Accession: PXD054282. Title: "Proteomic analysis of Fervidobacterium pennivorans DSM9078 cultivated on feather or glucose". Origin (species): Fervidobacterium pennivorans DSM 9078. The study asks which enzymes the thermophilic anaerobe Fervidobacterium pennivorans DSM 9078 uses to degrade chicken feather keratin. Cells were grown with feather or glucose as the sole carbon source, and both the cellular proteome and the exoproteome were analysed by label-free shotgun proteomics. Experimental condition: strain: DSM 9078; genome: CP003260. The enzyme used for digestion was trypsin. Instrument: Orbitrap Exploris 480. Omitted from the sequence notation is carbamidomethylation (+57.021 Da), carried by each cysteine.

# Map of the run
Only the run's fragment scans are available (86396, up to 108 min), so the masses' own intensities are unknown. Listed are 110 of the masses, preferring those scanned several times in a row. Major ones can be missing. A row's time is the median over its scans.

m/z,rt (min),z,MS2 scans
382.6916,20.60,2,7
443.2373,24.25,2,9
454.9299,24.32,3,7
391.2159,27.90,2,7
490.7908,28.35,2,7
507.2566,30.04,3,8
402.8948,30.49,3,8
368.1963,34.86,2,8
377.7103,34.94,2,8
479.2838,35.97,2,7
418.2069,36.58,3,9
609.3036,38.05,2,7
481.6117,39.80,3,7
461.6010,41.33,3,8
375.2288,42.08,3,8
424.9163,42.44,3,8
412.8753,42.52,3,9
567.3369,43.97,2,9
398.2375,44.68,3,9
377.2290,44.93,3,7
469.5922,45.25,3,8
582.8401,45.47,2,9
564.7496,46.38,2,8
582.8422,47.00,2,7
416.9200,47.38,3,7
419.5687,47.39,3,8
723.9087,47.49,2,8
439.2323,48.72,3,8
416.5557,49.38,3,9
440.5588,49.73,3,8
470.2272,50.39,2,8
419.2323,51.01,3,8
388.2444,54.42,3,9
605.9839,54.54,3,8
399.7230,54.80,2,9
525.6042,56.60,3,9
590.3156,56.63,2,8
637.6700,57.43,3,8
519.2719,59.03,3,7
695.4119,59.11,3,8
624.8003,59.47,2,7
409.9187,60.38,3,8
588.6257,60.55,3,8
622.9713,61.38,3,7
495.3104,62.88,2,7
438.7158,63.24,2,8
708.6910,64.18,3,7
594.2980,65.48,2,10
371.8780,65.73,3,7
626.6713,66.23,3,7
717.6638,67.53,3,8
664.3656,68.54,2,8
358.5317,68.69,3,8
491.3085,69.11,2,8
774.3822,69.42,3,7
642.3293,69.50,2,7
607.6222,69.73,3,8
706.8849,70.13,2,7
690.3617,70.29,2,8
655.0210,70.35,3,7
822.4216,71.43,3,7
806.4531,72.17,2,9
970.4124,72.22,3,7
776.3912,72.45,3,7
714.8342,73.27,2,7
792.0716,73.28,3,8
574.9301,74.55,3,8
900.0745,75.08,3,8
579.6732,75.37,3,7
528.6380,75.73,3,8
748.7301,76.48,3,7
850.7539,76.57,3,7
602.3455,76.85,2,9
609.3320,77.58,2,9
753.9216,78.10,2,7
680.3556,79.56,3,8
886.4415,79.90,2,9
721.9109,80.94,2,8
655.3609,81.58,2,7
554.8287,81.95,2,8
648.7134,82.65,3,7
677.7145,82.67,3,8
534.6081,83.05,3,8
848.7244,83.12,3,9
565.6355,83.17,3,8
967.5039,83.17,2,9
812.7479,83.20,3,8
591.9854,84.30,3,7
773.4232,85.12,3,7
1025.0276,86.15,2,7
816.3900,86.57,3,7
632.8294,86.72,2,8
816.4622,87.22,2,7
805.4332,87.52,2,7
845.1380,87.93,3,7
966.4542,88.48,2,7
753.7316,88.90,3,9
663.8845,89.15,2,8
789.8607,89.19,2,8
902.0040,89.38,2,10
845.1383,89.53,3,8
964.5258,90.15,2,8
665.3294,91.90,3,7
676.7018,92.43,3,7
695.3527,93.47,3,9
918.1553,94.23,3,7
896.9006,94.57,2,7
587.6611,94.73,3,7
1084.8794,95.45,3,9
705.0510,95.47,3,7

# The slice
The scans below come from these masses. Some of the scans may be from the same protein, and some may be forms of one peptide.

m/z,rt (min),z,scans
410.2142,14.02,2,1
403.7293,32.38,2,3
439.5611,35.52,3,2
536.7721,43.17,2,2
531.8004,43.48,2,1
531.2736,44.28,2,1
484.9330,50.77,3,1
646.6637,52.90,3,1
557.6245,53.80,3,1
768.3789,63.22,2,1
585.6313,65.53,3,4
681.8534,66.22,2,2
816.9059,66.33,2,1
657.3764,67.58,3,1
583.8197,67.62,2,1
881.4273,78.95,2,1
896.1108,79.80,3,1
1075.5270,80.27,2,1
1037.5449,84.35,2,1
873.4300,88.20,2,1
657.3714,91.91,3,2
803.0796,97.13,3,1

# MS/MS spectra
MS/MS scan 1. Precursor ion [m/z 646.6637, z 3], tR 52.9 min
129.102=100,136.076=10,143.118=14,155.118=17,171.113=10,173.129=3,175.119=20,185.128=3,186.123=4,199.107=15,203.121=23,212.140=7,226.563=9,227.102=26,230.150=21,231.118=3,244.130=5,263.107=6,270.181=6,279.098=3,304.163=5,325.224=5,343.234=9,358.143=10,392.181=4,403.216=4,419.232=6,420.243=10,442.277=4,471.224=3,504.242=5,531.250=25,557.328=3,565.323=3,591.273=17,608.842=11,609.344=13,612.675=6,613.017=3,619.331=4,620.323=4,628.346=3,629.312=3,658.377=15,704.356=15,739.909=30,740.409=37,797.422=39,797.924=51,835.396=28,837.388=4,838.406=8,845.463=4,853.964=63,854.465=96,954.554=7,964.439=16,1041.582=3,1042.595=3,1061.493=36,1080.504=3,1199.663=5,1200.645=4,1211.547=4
Assigned peaks:
129.10,y1-H2O
143.12,a2
171.11,b2
186.12,y2-H2O
230.15,a3
838.41,y8
1080.50,y10
1211.55,y11
Suggested sequence: VASIDKIMNQGSFQNTGK (fairly high)
Protein: Flagellar hook protein FlgE (Ferpe_0033, H9U9K2)
Likely interfering peptide: VMPEMLSAEER (2+), giving y1 175.12, b2 231.12, y2 304.16, y4 504.24, y5 591.27, y6 704.36, y7 835.40, y8 964.44, y9 1061.49

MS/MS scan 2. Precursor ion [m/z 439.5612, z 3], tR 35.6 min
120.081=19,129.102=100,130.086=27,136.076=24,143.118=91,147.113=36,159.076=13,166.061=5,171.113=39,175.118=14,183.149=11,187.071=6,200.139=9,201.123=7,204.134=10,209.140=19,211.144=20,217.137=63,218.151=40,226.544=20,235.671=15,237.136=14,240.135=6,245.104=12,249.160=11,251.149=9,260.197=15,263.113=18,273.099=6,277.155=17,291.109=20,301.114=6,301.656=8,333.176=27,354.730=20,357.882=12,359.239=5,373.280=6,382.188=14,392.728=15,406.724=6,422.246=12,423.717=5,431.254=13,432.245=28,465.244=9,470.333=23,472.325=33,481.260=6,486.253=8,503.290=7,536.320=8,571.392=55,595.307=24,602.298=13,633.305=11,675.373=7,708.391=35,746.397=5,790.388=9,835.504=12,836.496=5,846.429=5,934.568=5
Assigned peaks:
129.10,y1-H2O
130.09,y1-NH3
147.11,y1
201.12,a2
204.13,y2
432.25,y4
602.30,y11²⁺
675.37,y6
790.39,y7
Suggested sequence: IDANLDDKIDGK (fairly high)
Protein: Flagellar hook protein FlgE (Ferpe_0033, H9U9K2)
Likely interfering peptide: MLHVVEHPLIK (3+), giving y2 260.20, y3 373.28, b3 382.19, y4 470.33, b4 481.26, y7 835.50, b7 846.43, y8 934.57

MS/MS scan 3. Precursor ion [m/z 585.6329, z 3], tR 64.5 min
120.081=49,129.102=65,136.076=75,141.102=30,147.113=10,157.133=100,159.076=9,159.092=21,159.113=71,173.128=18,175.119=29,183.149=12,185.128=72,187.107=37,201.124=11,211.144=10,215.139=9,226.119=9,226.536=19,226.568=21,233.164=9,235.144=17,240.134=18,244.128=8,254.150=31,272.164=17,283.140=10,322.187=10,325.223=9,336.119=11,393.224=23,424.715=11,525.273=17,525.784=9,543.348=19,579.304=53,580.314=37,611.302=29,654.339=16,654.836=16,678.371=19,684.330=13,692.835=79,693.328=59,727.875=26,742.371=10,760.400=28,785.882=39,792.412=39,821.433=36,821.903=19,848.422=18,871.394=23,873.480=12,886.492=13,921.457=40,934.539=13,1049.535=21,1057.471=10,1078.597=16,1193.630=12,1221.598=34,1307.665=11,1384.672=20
Assigned peaks:
120.08,Imm-F
136.08,Imm-Y
157.13,a2
159.08,internal AS
159.09,Imm-W
175.12,y1
185.13,b2
244.13,internal DK
254.15,b3-H2O
272.16,b3
322.19,y2
336.12,internal YGD
393.22,y3
525.27,y8²⁺
579.30,y4
611.30,y10²⁺
678.37,y5
692.84,y11²⁺
742.37,y12²⁺
785.88,y13²⁺
792.41,y6
921.46,y7
1221.60,y10
1384.67,y11
Suggested sequence: LASVYGDKENVWAFR (high)
Protein: Flagellar hook protein FlgE (Ferpe_0033, H9U9K2)
Likely interfering peptide: VSIFNDGSLQIYNKR (3+), giving b2 187.11, y7 934.54, y9 1078.60, y10 1193.63, y11 1307.67

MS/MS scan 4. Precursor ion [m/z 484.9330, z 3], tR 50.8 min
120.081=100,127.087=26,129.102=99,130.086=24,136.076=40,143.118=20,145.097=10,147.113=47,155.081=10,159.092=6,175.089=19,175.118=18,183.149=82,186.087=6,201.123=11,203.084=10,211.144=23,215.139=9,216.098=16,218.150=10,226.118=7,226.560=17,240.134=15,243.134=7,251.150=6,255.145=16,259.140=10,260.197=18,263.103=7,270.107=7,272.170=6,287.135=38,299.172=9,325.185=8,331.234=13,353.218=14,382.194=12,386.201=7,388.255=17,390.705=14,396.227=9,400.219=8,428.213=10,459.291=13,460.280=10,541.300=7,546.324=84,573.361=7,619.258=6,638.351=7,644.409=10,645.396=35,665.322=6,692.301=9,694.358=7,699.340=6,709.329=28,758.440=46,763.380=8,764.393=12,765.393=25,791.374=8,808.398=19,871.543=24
Assigned peaks:
120.08,Imm-F
129.10,y1-H2O
130.09,y1-NH3
147.11,y1
216.10,internal SAG
260.20,y2
263.10,b2
287.14,internal SAGA
331.23,y3
388.26,y4
400.22,internal NVVS
459.29,y5
546.32,y6
645.40,y7
692.30,b6-NH3
709.33,b6
791.37,b7-NH3
808.40,b7
Suggested sequence: FDKFGNVVSAGAIK (high)
Protein: Flagellar hook protein FlgE (Ferpe_0033, H9U9K2)
Likely interfering peptide: PLNAIELAK (2+), giving b2 211.14, y2 218.15, b3 325.19, y5 573.36, b6 638.35, y7 758.44

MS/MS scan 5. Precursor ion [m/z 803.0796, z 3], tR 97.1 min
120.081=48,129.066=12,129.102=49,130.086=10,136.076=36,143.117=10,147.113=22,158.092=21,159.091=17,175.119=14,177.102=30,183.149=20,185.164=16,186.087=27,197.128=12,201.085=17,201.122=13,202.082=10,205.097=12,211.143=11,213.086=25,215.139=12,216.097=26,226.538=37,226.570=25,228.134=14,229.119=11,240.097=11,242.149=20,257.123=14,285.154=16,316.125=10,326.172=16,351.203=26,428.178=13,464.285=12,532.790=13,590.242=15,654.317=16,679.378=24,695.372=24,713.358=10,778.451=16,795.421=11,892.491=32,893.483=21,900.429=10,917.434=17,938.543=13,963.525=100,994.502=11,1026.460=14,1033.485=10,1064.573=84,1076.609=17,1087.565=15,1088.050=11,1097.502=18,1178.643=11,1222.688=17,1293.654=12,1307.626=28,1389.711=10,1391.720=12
Assigned peaks:
120.08,Imm-F
129.10,y1-H2O
130.09,y1-NH3
147.11,y1
177.10,a2
205.10,b2
285.15,internal ANV
316.13,b3-NH3
351.20,y3
464.29,y4
679.38,y6
778.45,y7
892.49,y8
917.43,b8
963.53,y9
1076.61,y10
1391.72,y13
Suggested sequence: GFQQEIDVVSNNIANVNTIGFK (high)
Protein: Flagellar hook protein FlgE (Ferpe_0033, H9U9K2)

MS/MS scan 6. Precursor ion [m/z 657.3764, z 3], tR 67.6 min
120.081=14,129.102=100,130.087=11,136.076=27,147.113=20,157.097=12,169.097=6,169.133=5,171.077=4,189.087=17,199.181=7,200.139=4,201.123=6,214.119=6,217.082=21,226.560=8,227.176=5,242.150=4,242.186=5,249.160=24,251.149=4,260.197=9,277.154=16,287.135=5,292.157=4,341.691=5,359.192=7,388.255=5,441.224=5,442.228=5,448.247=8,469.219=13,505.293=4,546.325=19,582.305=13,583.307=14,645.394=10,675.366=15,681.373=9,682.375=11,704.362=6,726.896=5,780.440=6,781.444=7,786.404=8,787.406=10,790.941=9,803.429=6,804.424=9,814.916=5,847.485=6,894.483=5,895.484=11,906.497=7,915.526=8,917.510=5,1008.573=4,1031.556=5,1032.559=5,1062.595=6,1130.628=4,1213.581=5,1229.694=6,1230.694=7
Relative to scan 4, this peptide measures about 517.33 Da heavier. Shared peaks include that scan's y1, y2, y4, y6 and y7.
Assigned peaks:
120.08,Imm-F
129.10,y1-H2O
130.09,y1-NH3
136.08,Imm-Y
147.11,y1
242.15,internal GAI
242.19,y2-H2O
249.16,a2
260.20,y2
277.15,b2
287.14,internal SAGA
388.26,y4
546.33,y6
645.39,y7
726.90,y14²⁺
790.94,y15²⁺
847.49,y16²⁺
915.53,y10
1062.60,y11
Suggested sequence: IYIKFDKFGNVVSAGAIK (high)
Protein: Flagellar hook protein FlgE (Ferpe_0033, H9U9K2)

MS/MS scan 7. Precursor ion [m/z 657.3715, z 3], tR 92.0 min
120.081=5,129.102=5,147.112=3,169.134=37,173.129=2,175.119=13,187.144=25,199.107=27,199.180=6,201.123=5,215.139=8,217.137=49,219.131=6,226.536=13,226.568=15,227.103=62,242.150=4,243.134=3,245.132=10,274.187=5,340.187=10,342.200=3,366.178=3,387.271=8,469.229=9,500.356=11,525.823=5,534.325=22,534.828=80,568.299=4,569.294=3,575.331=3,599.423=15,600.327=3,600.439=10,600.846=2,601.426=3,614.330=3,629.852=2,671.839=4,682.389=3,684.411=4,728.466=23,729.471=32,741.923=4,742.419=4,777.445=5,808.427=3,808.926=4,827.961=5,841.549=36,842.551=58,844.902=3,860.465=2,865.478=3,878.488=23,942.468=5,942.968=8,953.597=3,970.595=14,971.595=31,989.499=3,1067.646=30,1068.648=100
Assigned peaks:
175.12,y1
187.14,a2
215.14,b2
684.41,y11²⁺
741.92,y12²⁺
742.42,y12²⁺ 13C
777.45,y13²⁺
827.96,y14²⁺
878.49,y15²⁺
Suggested sequence: TITTADQILQEVVNLRR (fairly high)
Protein: Flagellar hook protein FlgE (Ferpe_0033, H9U9K2)
Likely interfering peptide: IMPEIEVLIVR (2+), giving b2 245.13, y2 274.19, y3 387.27, y4 500.36, y5 599.42, y6 728.47, y7 841.55, y8 970.60, y9 1067.65

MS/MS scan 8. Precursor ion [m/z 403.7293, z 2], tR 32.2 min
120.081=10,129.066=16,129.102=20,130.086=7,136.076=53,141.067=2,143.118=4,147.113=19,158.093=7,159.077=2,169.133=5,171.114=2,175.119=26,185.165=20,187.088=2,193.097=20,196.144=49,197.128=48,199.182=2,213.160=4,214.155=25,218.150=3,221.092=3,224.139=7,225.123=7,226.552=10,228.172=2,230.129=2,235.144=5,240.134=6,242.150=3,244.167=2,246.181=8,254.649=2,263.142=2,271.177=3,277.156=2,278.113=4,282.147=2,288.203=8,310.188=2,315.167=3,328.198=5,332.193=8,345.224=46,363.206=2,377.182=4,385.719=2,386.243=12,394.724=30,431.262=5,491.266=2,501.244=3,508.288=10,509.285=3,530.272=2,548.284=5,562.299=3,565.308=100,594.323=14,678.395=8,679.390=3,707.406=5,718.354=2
Assigned peaks:
136.08,Imm-Y
143.12,internal IG-CO
158.09,y1-NH3
171.11,internal IG
175.12,y1
193.10,internal GY-CO
214.16,a2
221.09,internal GY
224.14,b2-H2O
225.12,b2-NH3
242.15,b2
254.65,y4²⁺
271.18,a3
278.11,internal GYG
282.15,b3-NH3
288.20,y2
328.20,y3-NH3
345.22,y3
394.72,p-H2O²⁺
491.27,y4-NH3
501.24,b5-H2O
508.29,y4
548.28,y5-NH3
565.31,y5
678.40,y6
Suggested sequence: QIGYGIR (high)
Protein: Flagellar hook protein FlgE (Ferpe_0033, H9U9K2)

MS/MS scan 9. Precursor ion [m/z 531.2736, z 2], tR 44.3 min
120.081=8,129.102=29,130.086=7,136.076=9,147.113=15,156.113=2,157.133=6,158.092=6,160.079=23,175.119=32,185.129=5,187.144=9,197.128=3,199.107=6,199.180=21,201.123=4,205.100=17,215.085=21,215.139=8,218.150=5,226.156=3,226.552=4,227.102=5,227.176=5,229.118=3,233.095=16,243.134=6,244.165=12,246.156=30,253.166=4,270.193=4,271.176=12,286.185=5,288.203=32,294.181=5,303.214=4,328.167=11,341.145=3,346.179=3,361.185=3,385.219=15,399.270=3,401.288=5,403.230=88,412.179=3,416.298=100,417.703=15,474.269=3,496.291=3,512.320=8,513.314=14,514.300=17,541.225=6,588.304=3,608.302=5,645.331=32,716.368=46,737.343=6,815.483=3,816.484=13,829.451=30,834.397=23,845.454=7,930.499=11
Assigned peaks:
158.09,y1-NH3
175.12,y1
205.10,a2
215.09,b2-H2O
233.10,b2
246.16,y2
328.17,b3-H2O
346.18,b3
361.19,y3
474.27,y4
588.30,y5
645.33,y6
716.37,y7
829.45,y8
930.50,y9
Suggested sequence: MTLAGNLDAR (high)
Protein: Flagellar hook protein FlgE (Ferpe_0033, H9U9K2)

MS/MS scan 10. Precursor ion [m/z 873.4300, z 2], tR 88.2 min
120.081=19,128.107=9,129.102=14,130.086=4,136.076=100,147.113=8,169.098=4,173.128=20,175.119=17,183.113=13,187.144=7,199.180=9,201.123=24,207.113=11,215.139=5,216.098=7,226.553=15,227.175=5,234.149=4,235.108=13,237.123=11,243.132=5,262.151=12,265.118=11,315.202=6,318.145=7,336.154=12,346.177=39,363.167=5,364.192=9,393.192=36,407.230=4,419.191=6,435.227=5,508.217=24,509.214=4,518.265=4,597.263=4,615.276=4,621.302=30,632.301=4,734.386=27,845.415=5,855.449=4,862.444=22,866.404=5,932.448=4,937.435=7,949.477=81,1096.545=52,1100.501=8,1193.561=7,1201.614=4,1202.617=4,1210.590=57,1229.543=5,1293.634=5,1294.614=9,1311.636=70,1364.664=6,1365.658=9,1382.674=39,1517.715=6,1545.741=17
Assigned peaks:
120.08,Imm-F
136.08,Imm-Y
173.13,a2
175.12,y1
183.11,b2-H2O
199.18,internal IL-CO
201.12,b2
207.11,internal YA-CO
216.10,internal TN
227.18,internal IL
235.11,internal YA
237.12,internal TY-CO
262.15,y2
265.12,internal TY
318.15,internal TYA-H2O
336.15,internal TYA
346.18,b3-H2O
363.17,internal TNF
393.19,y3
407.23,a4
435.23,b4
508.22,y4
518.27,b5-H2O
621.30,y5
632.30,b6-H2O
734.39,y6
845.42,y7-NH3
862.44,y7
866.40,b8-H2O
932.45,y8-NH3
949.48,y8
1096.55,y9
1193.56,y10-NH3
1210.59,y10
1293.63,y11-H2O
1294.61,y11-NH3
1311.64,y11
1364.66,y12-H2O
1365.66,y12-NH3
1382.67,y12
1545.74,y13
Suggested sequence: VTYATNFSQILDMSR (high)
Protein: Flagellar hook protein FlgE (Ferpe_0033, H9U9K2)

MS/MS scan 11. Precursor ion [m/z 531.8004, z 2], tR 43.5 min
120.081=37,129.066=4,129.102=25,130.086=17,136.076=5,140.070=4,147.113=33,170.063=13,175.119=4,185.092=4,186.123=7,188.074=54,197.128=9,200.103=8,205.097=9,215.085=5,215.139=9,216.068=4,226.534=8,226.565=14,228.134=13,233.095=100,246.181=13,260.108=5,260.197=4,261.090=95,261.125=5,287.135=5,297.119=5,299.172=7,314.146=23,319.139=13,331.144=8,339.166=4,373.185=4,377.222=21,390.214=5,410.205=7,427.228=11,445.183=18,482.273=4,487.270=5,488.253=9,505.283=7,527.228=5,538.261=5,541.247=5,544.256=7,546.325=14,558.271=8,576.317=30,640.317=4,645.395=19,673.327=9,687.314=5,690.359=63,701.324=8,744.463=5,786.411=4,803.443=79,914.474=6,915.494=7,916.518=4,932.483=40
Compared with scan 4, the neutral mass is about 390.19 Da lighter. The peaks in common include that scan's y1, y2, y6 and y7. Shifted by that mass: scan 4's b6 to 319.14 (b3 here).
Assigned peaks:
120.08,Imm-F
129.10,y1-H2O
130.09,y1-NH3
147.11,y1
205.10,b2
260.20,y2
319.14,b3
546.33,y6
645.40,y7
744.46,y8
Suggested sequence: FGNVVSAGAIK (high)
Protein: Flagellar hook protein FlgE (Ferpe_0033, H9U9K2)
Likely interfering peptide: MEINAQMVK (2+), giving y2 246.18, b2 261.09, y3 377.22, y4 505.28, y5 576.32, b6 687.31, y6 690.36, y7 803.44, y8 932.48

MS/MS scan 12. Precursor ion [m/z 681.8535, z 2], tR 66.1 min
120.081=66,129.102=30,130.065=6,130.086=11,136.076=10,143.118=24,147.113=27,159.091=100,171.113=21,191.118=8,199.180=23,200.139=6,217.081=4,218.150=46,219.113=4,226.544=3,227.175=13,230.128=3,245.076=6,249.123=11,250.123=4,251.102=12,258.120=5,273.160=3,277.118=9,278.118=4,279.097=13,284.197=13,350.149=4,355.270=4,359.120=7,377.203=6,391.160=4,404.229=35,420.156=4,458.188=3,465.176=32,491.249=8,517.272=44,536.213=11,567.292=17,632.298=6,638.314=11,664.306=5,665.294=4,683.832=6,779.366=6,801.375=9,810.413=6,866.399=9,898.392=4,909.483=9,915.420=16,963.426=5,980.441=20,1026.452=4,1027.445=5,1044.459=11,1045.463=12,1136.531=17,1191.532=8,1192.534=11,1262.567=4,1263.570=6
Assigned peaks:
120.08,Imm-F
199.18,a2
227.18,b2
284.20,b3
517.27,y5
632.30,y6
779.37,y7
866.40,y8
980.44,y9
1136.53,y11
Suggested sequence: LLGVNSFDPSTGR (high)
Protein: Flagellar hook protein FlgE (Ferpe_0033, H9U9K2)
Likely interfering peptide: VAFENYFNTEK (2+), giving y1 147.11, b2 171.11, y3 377.20, y5 638.31, y6 801.38, y7 915.42, y8 1044.46, y9 1191.53, y10 1262.57

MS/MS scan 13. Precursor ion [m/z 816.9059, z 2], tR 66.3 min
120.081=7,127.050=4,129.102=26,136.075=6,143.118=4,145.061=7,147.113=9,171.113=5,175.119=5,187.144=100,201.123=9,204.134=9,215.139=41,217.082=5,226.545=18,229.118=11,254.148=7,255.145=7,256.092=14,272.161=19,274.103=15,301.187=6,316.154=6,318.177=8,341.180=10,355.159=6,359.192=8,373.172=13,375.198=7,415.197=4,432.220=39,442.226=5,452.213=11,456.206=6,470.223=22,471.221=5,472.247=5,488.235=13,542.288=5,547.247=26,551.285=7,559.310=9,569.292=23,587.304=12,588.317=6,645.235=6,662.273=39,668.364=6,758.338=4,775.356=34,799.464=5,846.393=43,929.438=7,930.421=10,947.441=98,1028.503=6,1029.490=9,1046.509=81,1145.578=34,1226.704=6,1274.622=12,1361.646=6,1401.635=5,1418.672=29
Assigned peaks:
127.05,internal GS-H2O
129.10,y1-H2O
143.12,internal LG-CO
145.06,internal GS
147.11,y1
171.11,internal LG
187.14,a2
201.12,internal VT
204.13,y2
215.14,b2
217.08,internal SE
229.12,internal EV
254.15,b3-H2O
256.09,internal GSE-H2O
272.16,b3
274.10,internal GSE
318.18,y3
341.18,b4-H2O
359.19,b4
373.17,internal GSEV
375.20,y4
415.20,y5-NH3
432.22,y5
470.22,b5-H2O
488.24,b5
547.25,y6
559.31,a6
569.29,b6-H2O
587.30,b6
662.27,y7
668.36,b7-H2O
758.34,y8-NH3
775.36,y8
846.39,y9
929.44,y10-H2O
930.42,y10-NH3
947.44,y10
1028.50,y11-H2O
1029.49,y11-NH3
1046.51,y11
1145.58,y12
1274.62,y13
1361.65,y14
1401.64,y15-NH3
1418.67,y15
Suggested sequence: TLGSEVVTAIDDGGNGK (high)
Protein: Flagellar hook protein FlgE (Ferpe_0033, H9U9K2)

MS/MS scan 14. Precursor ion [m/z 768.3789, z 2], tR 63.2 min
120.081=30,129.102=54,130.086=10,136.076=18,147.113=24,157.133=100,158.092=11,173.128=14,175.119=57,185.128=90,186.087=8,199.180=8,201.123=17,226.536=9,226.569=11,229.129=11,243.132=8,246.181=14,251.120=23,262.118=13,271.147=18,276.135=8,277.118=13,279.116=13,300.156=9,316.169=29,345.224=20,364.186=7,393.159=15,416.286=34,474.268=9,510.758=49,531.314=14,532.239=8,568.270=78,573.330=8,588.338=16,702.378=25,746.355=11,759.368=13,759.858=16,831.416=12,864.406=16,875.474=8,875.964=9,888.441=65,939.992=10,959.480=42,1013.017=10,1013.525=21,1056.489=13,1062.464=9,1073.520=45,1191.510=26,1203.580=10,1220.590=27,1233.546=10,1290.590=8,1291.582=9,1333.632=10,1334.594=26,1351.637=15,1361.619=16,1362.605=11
Assigned peaks:
120.08,Imm-F
129.10,y1-H2O
130.09,y1-NH3
147.11,y1
157.13,a2
158.09,internal NA-CO
185.13,b2
186.09,internal NA
246.18,y2
251.12,internal MF-CO
262.12,internal FN
279.12,internal MF
316.17,b3
393.16,internal MFN
416.29,y4
531.31,y5
588.34,y6
702.38,y7
759.37,p-H2O²⁺
831.42,y8
888.44,y9
959.48,y10
1056.49,y11-NH3
1073.52,y11
1220.59,y12
1334.59,y13-NH3
1351.64,y13
Suggested sequence: AIMFNAGENGDGIVK (high)
Protein: Flagellar hook protein FlgE (Ferpe_0033, H9U9K2)

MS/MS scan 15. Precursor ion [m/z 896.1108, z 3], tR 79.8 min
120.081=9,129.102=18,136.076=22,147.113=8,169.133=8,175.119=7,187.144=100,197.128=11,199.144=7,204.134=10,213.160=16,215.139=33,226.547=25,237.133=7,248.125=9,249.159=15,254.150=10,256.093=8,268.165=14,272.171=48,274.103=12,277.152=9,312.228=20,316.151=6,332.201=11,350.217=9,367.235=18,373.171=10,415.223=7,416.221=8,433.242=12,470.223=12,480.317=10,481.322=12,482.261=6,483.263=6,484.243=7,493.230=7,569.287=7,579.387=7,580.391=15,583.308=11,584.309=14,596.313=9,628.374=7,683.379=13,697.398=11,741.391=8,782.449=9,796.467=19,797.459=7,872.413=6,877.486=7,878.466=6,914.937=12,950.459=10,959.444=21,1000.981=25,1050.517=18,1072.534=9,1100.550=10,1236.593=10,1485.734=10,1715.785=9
Compared with scan 13, this peptide measures about 1053.51 Da heavier. Shared peaks include scan 13's b2, y1 and y2. Shifted by that mass: scan 13's y5 to 1485.73 (y14 here), y7 to 1715.79 (y16 here).
Assigned peaks:
120.08,Imm-F
129.10,y1-H2O
136.08,Imm-Y
147.11,y1
187.14,a2
197.13,b2-H2O
199.14,internal VV
204.13,y2
215.14,b2
254.15,b3-H2O
256.09,internal GSE-H2O
274.10,internal GSE
316.15,internal SEV
373.17,internal GSEV
433.24,y4
470.22,b5-H2O
569.29,b6-H2O
872.41,y7
914.94,y17²⁺
950.46,y18²⁺
959.44,y8
1000.98,y19²⁺
1050.52,y20²⁺
1072.53,y9
1236.59,y24²⁺
1485.73,y14
1715.79,y16
Suggested sequence: TLGSEVVTAIDDGGNGKISFEYTQGK (high)
Protein: Flagellar hook protein FlgE (Ferpe_0033, H9U9K2)

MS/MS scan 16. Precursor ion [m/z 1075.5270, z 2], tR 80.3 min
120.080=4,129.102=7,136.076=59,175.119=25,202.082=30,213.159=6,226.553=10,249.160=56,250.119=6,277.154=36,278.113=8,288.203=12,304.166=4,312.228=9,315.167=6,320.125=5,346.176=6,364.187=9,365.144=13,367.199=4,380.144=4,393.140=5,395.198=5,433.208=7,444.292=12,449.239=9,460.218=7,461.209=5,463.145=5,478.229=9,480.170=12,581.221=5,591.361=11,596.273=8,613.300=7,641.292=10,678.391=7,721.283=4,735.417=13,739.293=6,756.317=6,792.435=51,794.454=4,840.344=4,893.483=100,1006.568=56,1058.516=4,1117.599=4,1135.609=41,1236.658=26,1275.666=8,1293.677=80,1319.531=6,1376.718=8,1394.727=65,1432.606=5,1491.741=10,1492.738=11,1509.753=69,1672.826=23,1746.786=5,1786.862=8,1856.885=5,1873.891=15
Assigned peaks:
120.08,Imm-F
136.08,Imm-Y
175.12,y1
202.08,internal SN
213.16,internal VL
249.16,a2
250.12,internal NY-CO
277.15,b2
278.11,internal NY
288.20,y2
304.17,internal FGV
315.17,internal LSN
346.18,b3-H2O
364.19,b3
365.14,internal SNY
380.14,internal YDT
393.14,internal NYD
444.29,y4
460.22,b4-H2O
478.23,b4
480.17,internal SNYD
591.36,y5
613.30,a5
641.29,b5
678.39,y6
735.42,y7
739.29,b6-NH3
756.32,b6
792.44,y8
840.34,b7-NH3
893.48,y9
1006.57,y10
1117.60,y11-H2O
1135.61,y11
1236.66,y12
1275.67,y13-H2O
1293.68,y13
1376.72,y14-H2O
1394.73,y14
1491.74,y15-H2O
1492.74,y15-NH3
1509.75,y15
1672.83,y16
1786.86,y17
1873.89,y18
Suggested sequence: YLSNYDTGTEITGGSFGVLR (high)
Protein: Flagellar hook protein FlgE (Ferpe_0033, H9U9K2)

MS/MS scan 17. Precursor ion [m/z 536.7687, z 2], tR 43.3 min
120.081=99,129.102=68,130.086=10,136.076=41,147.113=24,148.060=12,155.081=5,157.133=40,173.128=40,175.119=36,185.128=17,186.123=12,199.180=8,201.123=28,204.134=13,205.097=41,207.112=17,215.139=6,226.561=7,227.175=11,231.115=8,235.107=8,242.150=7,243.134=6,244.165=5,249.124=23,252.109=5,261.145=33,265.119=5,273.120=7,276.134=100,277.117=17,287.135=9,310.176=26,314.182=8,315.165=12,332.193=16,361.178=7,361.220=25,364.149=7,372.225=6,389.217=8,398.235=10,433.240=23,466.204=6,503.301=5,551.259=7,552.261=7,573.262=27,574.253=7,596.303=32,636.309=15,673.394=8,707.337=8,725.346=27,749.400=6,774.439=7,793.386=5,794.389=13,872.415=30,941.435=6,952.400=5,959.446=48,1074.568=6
Compared with scan 15, the neutral mass is about 1613.79 Da lighter. Shared peaks include scan 15's y1, y2, y4, y7 and y8.
Assigned peaks:
120.08,Imm-F
129.10,y1-H2O
130.09,y1-NH3
136.08,Imm-Y
147.11,y1
173.13,a2
186.12,y2-H2O
201.12,b2
204.13,y2
287.14,internal TQG
314.18,y3-H2O
315.17,y3-NH3
332.19,y3
364.15,internal SFE
433.24,y4
596.30,y5
707.34,y6-H2O
725.35,y6
872.42,y7
941.44,y8-H2O
959.45,y8
Suggested sequence: ISFEYTQGK (high)
Protein: Flagellar hook protein FlgE (Ferpe_0033, H9U9K2)

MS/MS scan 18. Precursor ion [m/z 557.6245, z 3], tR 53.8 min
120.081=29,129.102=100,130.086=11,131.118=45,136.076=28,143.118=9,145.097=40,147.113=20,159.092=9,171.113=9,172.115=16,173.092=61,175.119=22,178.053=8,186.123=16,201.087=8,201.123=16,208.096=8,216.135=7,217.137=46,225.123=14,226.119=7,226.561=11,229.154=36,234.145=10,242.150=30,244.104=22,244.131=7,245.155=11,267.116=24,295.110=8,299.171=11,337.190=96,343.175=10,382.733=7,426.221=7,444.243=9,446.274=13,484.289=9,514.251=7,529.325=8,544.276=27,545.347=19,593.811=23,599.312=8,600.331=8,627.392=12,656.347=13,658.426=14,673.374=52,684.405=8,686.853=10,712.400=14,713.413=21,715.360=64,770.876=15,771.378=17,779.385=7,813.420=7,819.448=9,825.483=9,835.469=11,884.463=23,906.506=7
Assigned peaks:
159.09,Imm-W
175.12,y1
225.12,b2-NH3
242.15,b2
299.17,b3
337.19,y6²⁺
343.18,internal GWV
444.24,y8²⁺
544.28,y10²⁺
593.81,y11²⁺
656.35,y6-NH3
673.37,y6
686.85,y12²⁺
715.36,y13²⁺
770.88,y14-NH3²⁺
771.38,y7-NH3
779.39,y14²⁺
Suggested sequence: LQGWVAEVDPTSGRR (high)
Protein: Flagellar hook protein FlgE (Ferpe_0033, H9U9K2)
Likely interfering peptide: MIKIDDKLIDHLSK (3+), giving y1 147.11, y2 234.15, y4 484.29, y5 599.31, y6 712.40, y7 825.48

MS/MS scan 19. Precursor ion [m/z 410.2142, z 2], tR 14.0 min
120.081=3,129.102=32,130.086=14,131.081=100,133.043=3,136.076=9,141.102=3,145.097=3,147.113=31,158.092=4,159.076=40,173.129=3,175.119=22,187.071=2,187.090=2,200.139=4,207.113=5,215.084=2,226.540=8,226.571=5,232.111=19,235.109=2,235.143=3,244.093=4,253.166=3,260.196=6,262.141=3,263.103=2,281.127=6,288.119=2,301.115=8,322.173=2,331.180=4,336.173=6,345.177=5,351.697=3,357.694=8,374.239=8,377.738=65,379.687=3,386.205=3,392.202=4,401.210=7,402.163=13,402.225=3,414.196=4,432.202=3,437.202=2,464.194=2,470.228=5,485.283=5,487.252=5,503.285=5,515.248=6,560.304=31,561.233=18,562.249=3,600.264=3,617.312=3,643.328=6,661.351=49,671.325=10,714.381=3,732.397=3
Assigned peaks:
129.10,y1-H2O
130.09,y1-NH3
131.08,a2
147.11,y1
159.08,b2
187.07,internal GE
244.09,internal EN
260.20,y2
288.12,internal TGE
301.12,internal GEN
322.17,y6-H2O²⁺
331.18,y6²⁺
357.69,y7-H2O²⁺
374.24,y3
401.21,p-H2O²⁺
402.16,internal TGEN
414.20,internal GENI
503.29,y4
560.30,y5
661.35,y6
714.38,y7-H2O
732.40,y7
Suggested sequence: SATGENIK (high)
Protein: Flagellar hook protein FlgE (Ferpe_0033, H9U9K2)

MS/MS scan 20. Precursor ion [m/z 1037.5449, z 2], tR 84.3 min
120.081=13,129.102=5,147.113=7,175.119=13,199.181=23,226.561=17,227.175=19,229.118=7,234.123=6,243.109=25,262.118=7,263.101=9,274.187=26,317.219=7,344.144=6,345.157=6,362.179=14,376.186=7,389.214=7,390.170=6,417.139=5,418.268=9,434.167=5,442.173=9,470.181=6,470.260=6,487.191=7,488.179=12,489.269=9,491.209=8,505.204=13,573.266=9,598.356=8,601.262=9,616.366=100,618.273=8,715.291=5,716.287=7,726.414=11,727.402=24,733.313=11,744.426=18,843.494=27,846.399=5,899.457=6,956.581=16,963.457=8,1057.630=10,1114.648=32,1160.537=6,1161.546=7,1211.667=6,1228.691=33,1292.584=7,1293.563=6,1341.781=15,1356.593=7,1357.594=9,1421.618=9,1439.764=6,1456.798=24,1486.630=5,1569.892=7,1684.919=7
Assigned peaks:
120.08,Imm-F
129.10,y1-H2O
147.11,y1
229.12,internal DL
234.12,internal NF-CO
243.11,b3
262.12,internal NF
263.10,internal FD
317.22,y3
344.14,internal DLD
376.19,internal FDL
418.27,y4
434.17,internal GNFD
470.26,internal PTTGL
487.19,b5-H2O
488.18,b5-NH3
505.20,b5
598.36,y6-H2O
601.26,b6-NH3
616.37,y6
716.29,b7-NH3
726.41,y7-H2O
727.40,y7-NH3
733.31,b7
744.43,y7
843.49,y8
846.40,b8
956.58,y9
1057.63,y10
1114.65,y11
1211.67,y12-NH3
1228.69,y12
1341.78,y13
1439.76,y14-NH3
1456.80,y14
1569.89,y15
1684.92,y16
Suggested sequence: AGNFDLDLNGTIVQPTTGLK (high)
Protein: Flagellar hook protein FlgE (Ferpe_0033, H9U9K2)

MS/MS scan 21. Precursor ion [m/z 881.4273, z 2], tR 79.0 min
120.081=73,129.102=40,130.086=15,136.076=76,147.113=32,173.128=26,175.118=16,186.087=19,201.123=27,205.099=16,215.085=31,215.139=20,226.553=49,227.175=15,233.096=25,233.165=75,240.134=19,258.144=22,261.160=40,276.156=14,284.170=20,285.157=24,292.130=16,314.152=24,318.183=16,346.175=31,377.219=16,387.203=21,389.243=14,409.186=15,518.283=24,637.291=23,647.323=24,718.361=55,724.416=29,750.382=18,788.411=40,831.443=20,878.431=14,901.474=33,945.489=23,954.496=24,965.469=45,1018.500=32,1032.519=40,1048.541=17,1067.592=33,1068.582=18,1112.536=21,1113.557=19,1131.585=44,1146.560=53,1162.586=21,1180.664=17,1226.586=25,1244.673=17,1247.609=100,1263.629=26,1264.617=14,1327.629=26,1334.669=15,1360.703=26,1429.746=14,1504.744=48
Compared with scan 10, the neutral mass is about 15.99 Da heavier. Shared peaks include scan 10's b2 and y1. Shifted by that mass: scan 10's y3 to 409.19, y5 to 637.29, y6 to 750.38, y7 to 878.43, y8 to 965.47.
Assigned peaks:
120.08,Imm-F
136.08,Imm-Y
173.13,a2
175.12,y1
201.12,b2
346.18,b3-H2O
409.19,y3
637.29,y5
750.38,y6
878.43,y7
901.47,y8-CH4SO
965.47,y8
1048.54,y9-CH4SO
1112.54,y9
1162.59,y10-CH4SO
1226.59,y10
1263.63,y11-CH4SO
1327.63,y11
1334.67,y12-CH4SO
Suggested sequence: VTYATNFSQILDM[+15.9949]SR (high)
Protein: Flagellar hook protein FlgE (Ferpe_0033, H9U9K2)

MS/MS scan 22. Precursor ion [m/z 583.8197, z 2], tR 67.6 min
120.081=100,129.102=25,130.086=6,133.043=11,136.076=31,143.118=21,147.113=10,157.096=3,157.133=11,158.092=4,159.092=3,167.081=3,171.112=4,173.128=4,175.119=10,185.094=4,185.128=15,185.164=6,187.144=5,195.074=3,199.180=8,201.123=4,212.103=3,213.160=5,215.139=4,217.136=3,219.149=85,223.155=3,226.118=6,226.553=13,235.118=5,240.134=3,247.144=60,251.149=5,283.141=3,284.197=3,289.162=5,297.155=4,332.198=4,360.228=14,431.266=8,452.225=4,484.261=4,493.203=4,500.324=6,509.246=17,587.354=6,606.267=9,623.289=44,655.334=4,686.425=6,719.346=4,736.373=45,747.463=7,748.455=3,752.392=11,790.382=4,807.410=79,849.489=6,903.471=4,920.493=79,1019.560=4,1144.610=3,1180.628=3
Assigned peaks:
120.08,Imm-F
136.08,Imm-Y
157.13,internal IA-CO
158.09,y1-NH3
175.12,y1
185.13,internal IA
185.16,internal VI-CO
213.16,internal VI
219.15,a2
247.14,b2
284.20,internal VIA
289.16,y3
360.23,b3
431.27,b4
452.23,y4
509.25,y5
606.27,y6-NH3
623.29,y6
719.35,y7-NH3
736.37,y7
790.38,y8-NH3
807.41,y8
903.47,y9-NH3
920.49,y9
1019.56,y10
Suggested sequence: FVIAINGYGGR (high)
Protein: Flagellar hook protein FlgE (Ferpe_0033, H9U9K2)

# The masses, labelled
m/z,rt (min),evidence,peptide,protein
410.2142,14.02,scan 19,SATGENIK,Flagellar hook protein FlgE (H9U9K2)
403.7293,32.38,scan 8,QIGYGIR,Flagellar hook protein FlgE (H9U9K2)
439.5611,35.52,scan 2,IDANLDDKIDGK,Flagellar hook protein FlgE (H9U9K2)
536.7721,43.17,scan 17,ISFEYTQGK,Flagellar hook protein FlgE (H9U9K2)
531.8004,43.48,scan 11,FGNVVSAGAIK,Flagellar hook protein FlgE (H9U9K2)
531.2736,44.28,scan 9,MTLAGNLDAR,Flagellar hook protein FlgE (H9U9K2)
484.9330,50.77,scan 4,FDKFGNVVSAGAIK,Flagellar hook protein FlgE (H9U9K2)
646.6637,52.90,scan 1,VASIDKIMNQGSFQNTGK,Flagellar hook protein FlgE (H9U9K2)
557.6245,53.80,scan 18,LQGWVAEVDPTSGRR,Flagellar hook protein FlgE (H9U9K2)
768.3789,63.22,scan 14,AIMFNAGENGDGIVK,Flagellar hook protein FlgE (H9U9K2)
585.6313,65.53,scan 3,LASVYGDKENVWAFR,Flagellar hook protein FlgE (H9U9K2)
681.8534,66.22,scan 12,LLGVNSFDPSTGR,Flagellar hook protein FlgE (H9U9K2)
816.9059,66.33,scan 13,TLGSEVVTAIDDGGNGK,Flagellar hook protein FlgE (H9U9K2)
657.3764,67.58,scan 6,IYIKFDKFGNVVSAGAIK,Flagellar hook protein FlgE (H9U9K2)
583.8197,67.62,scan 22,FVIAINGYGGR,Flagellar hook protein FlgE (H9U9K2)
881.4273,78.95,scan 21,VTYATNFSQILDM[+15.9949]SR,Flagellar hook protein FlgE (H9U9K2)
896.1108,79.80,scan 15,TLGSEVVTAIDDGGNGKISFEYTQGK,Flagellar hook protein FlgE (H9U9K2)
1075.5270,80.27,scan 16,YLSNYDTGTEITGGSFGVLR,Flagellar hook protein FlgE (H9U9K2)
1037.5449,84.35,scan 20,AGNFDLDLNGTIVQPTTGLK,Flagellar hook protein FlgE (H9U9K2)
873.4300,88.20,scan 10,VTYATNFSQILDMSR,Flagellar hook protein FlgE (H9U9K2)
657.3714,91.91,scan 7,TITTADQILQEVVNLRR,Flagellar hook protein FlgE (H9U9K2)
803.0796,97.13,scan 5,GFQQEIDVVSNNIANVNTIGFK,Flagellar hook protein FlgE (H9U9K2)

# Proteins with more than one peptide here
- Scans 1, 2, 3, 4, 5, 6, 7, 8, 9, 10, 11, 12, 13, 14, 15, 16, 17, 18, 19, 20, 21 and 22: 21 peptides of Flagellar hook protein FlgE (Ferpe_0033, H9U9K2). These scans cover residues 13-34, 38-52, 65-89, 114-148, 175-184, 190-200, 229-258, 408-433, 539-553, 556-583, 590-602, 611-625 and 754-770 of its 770 residues.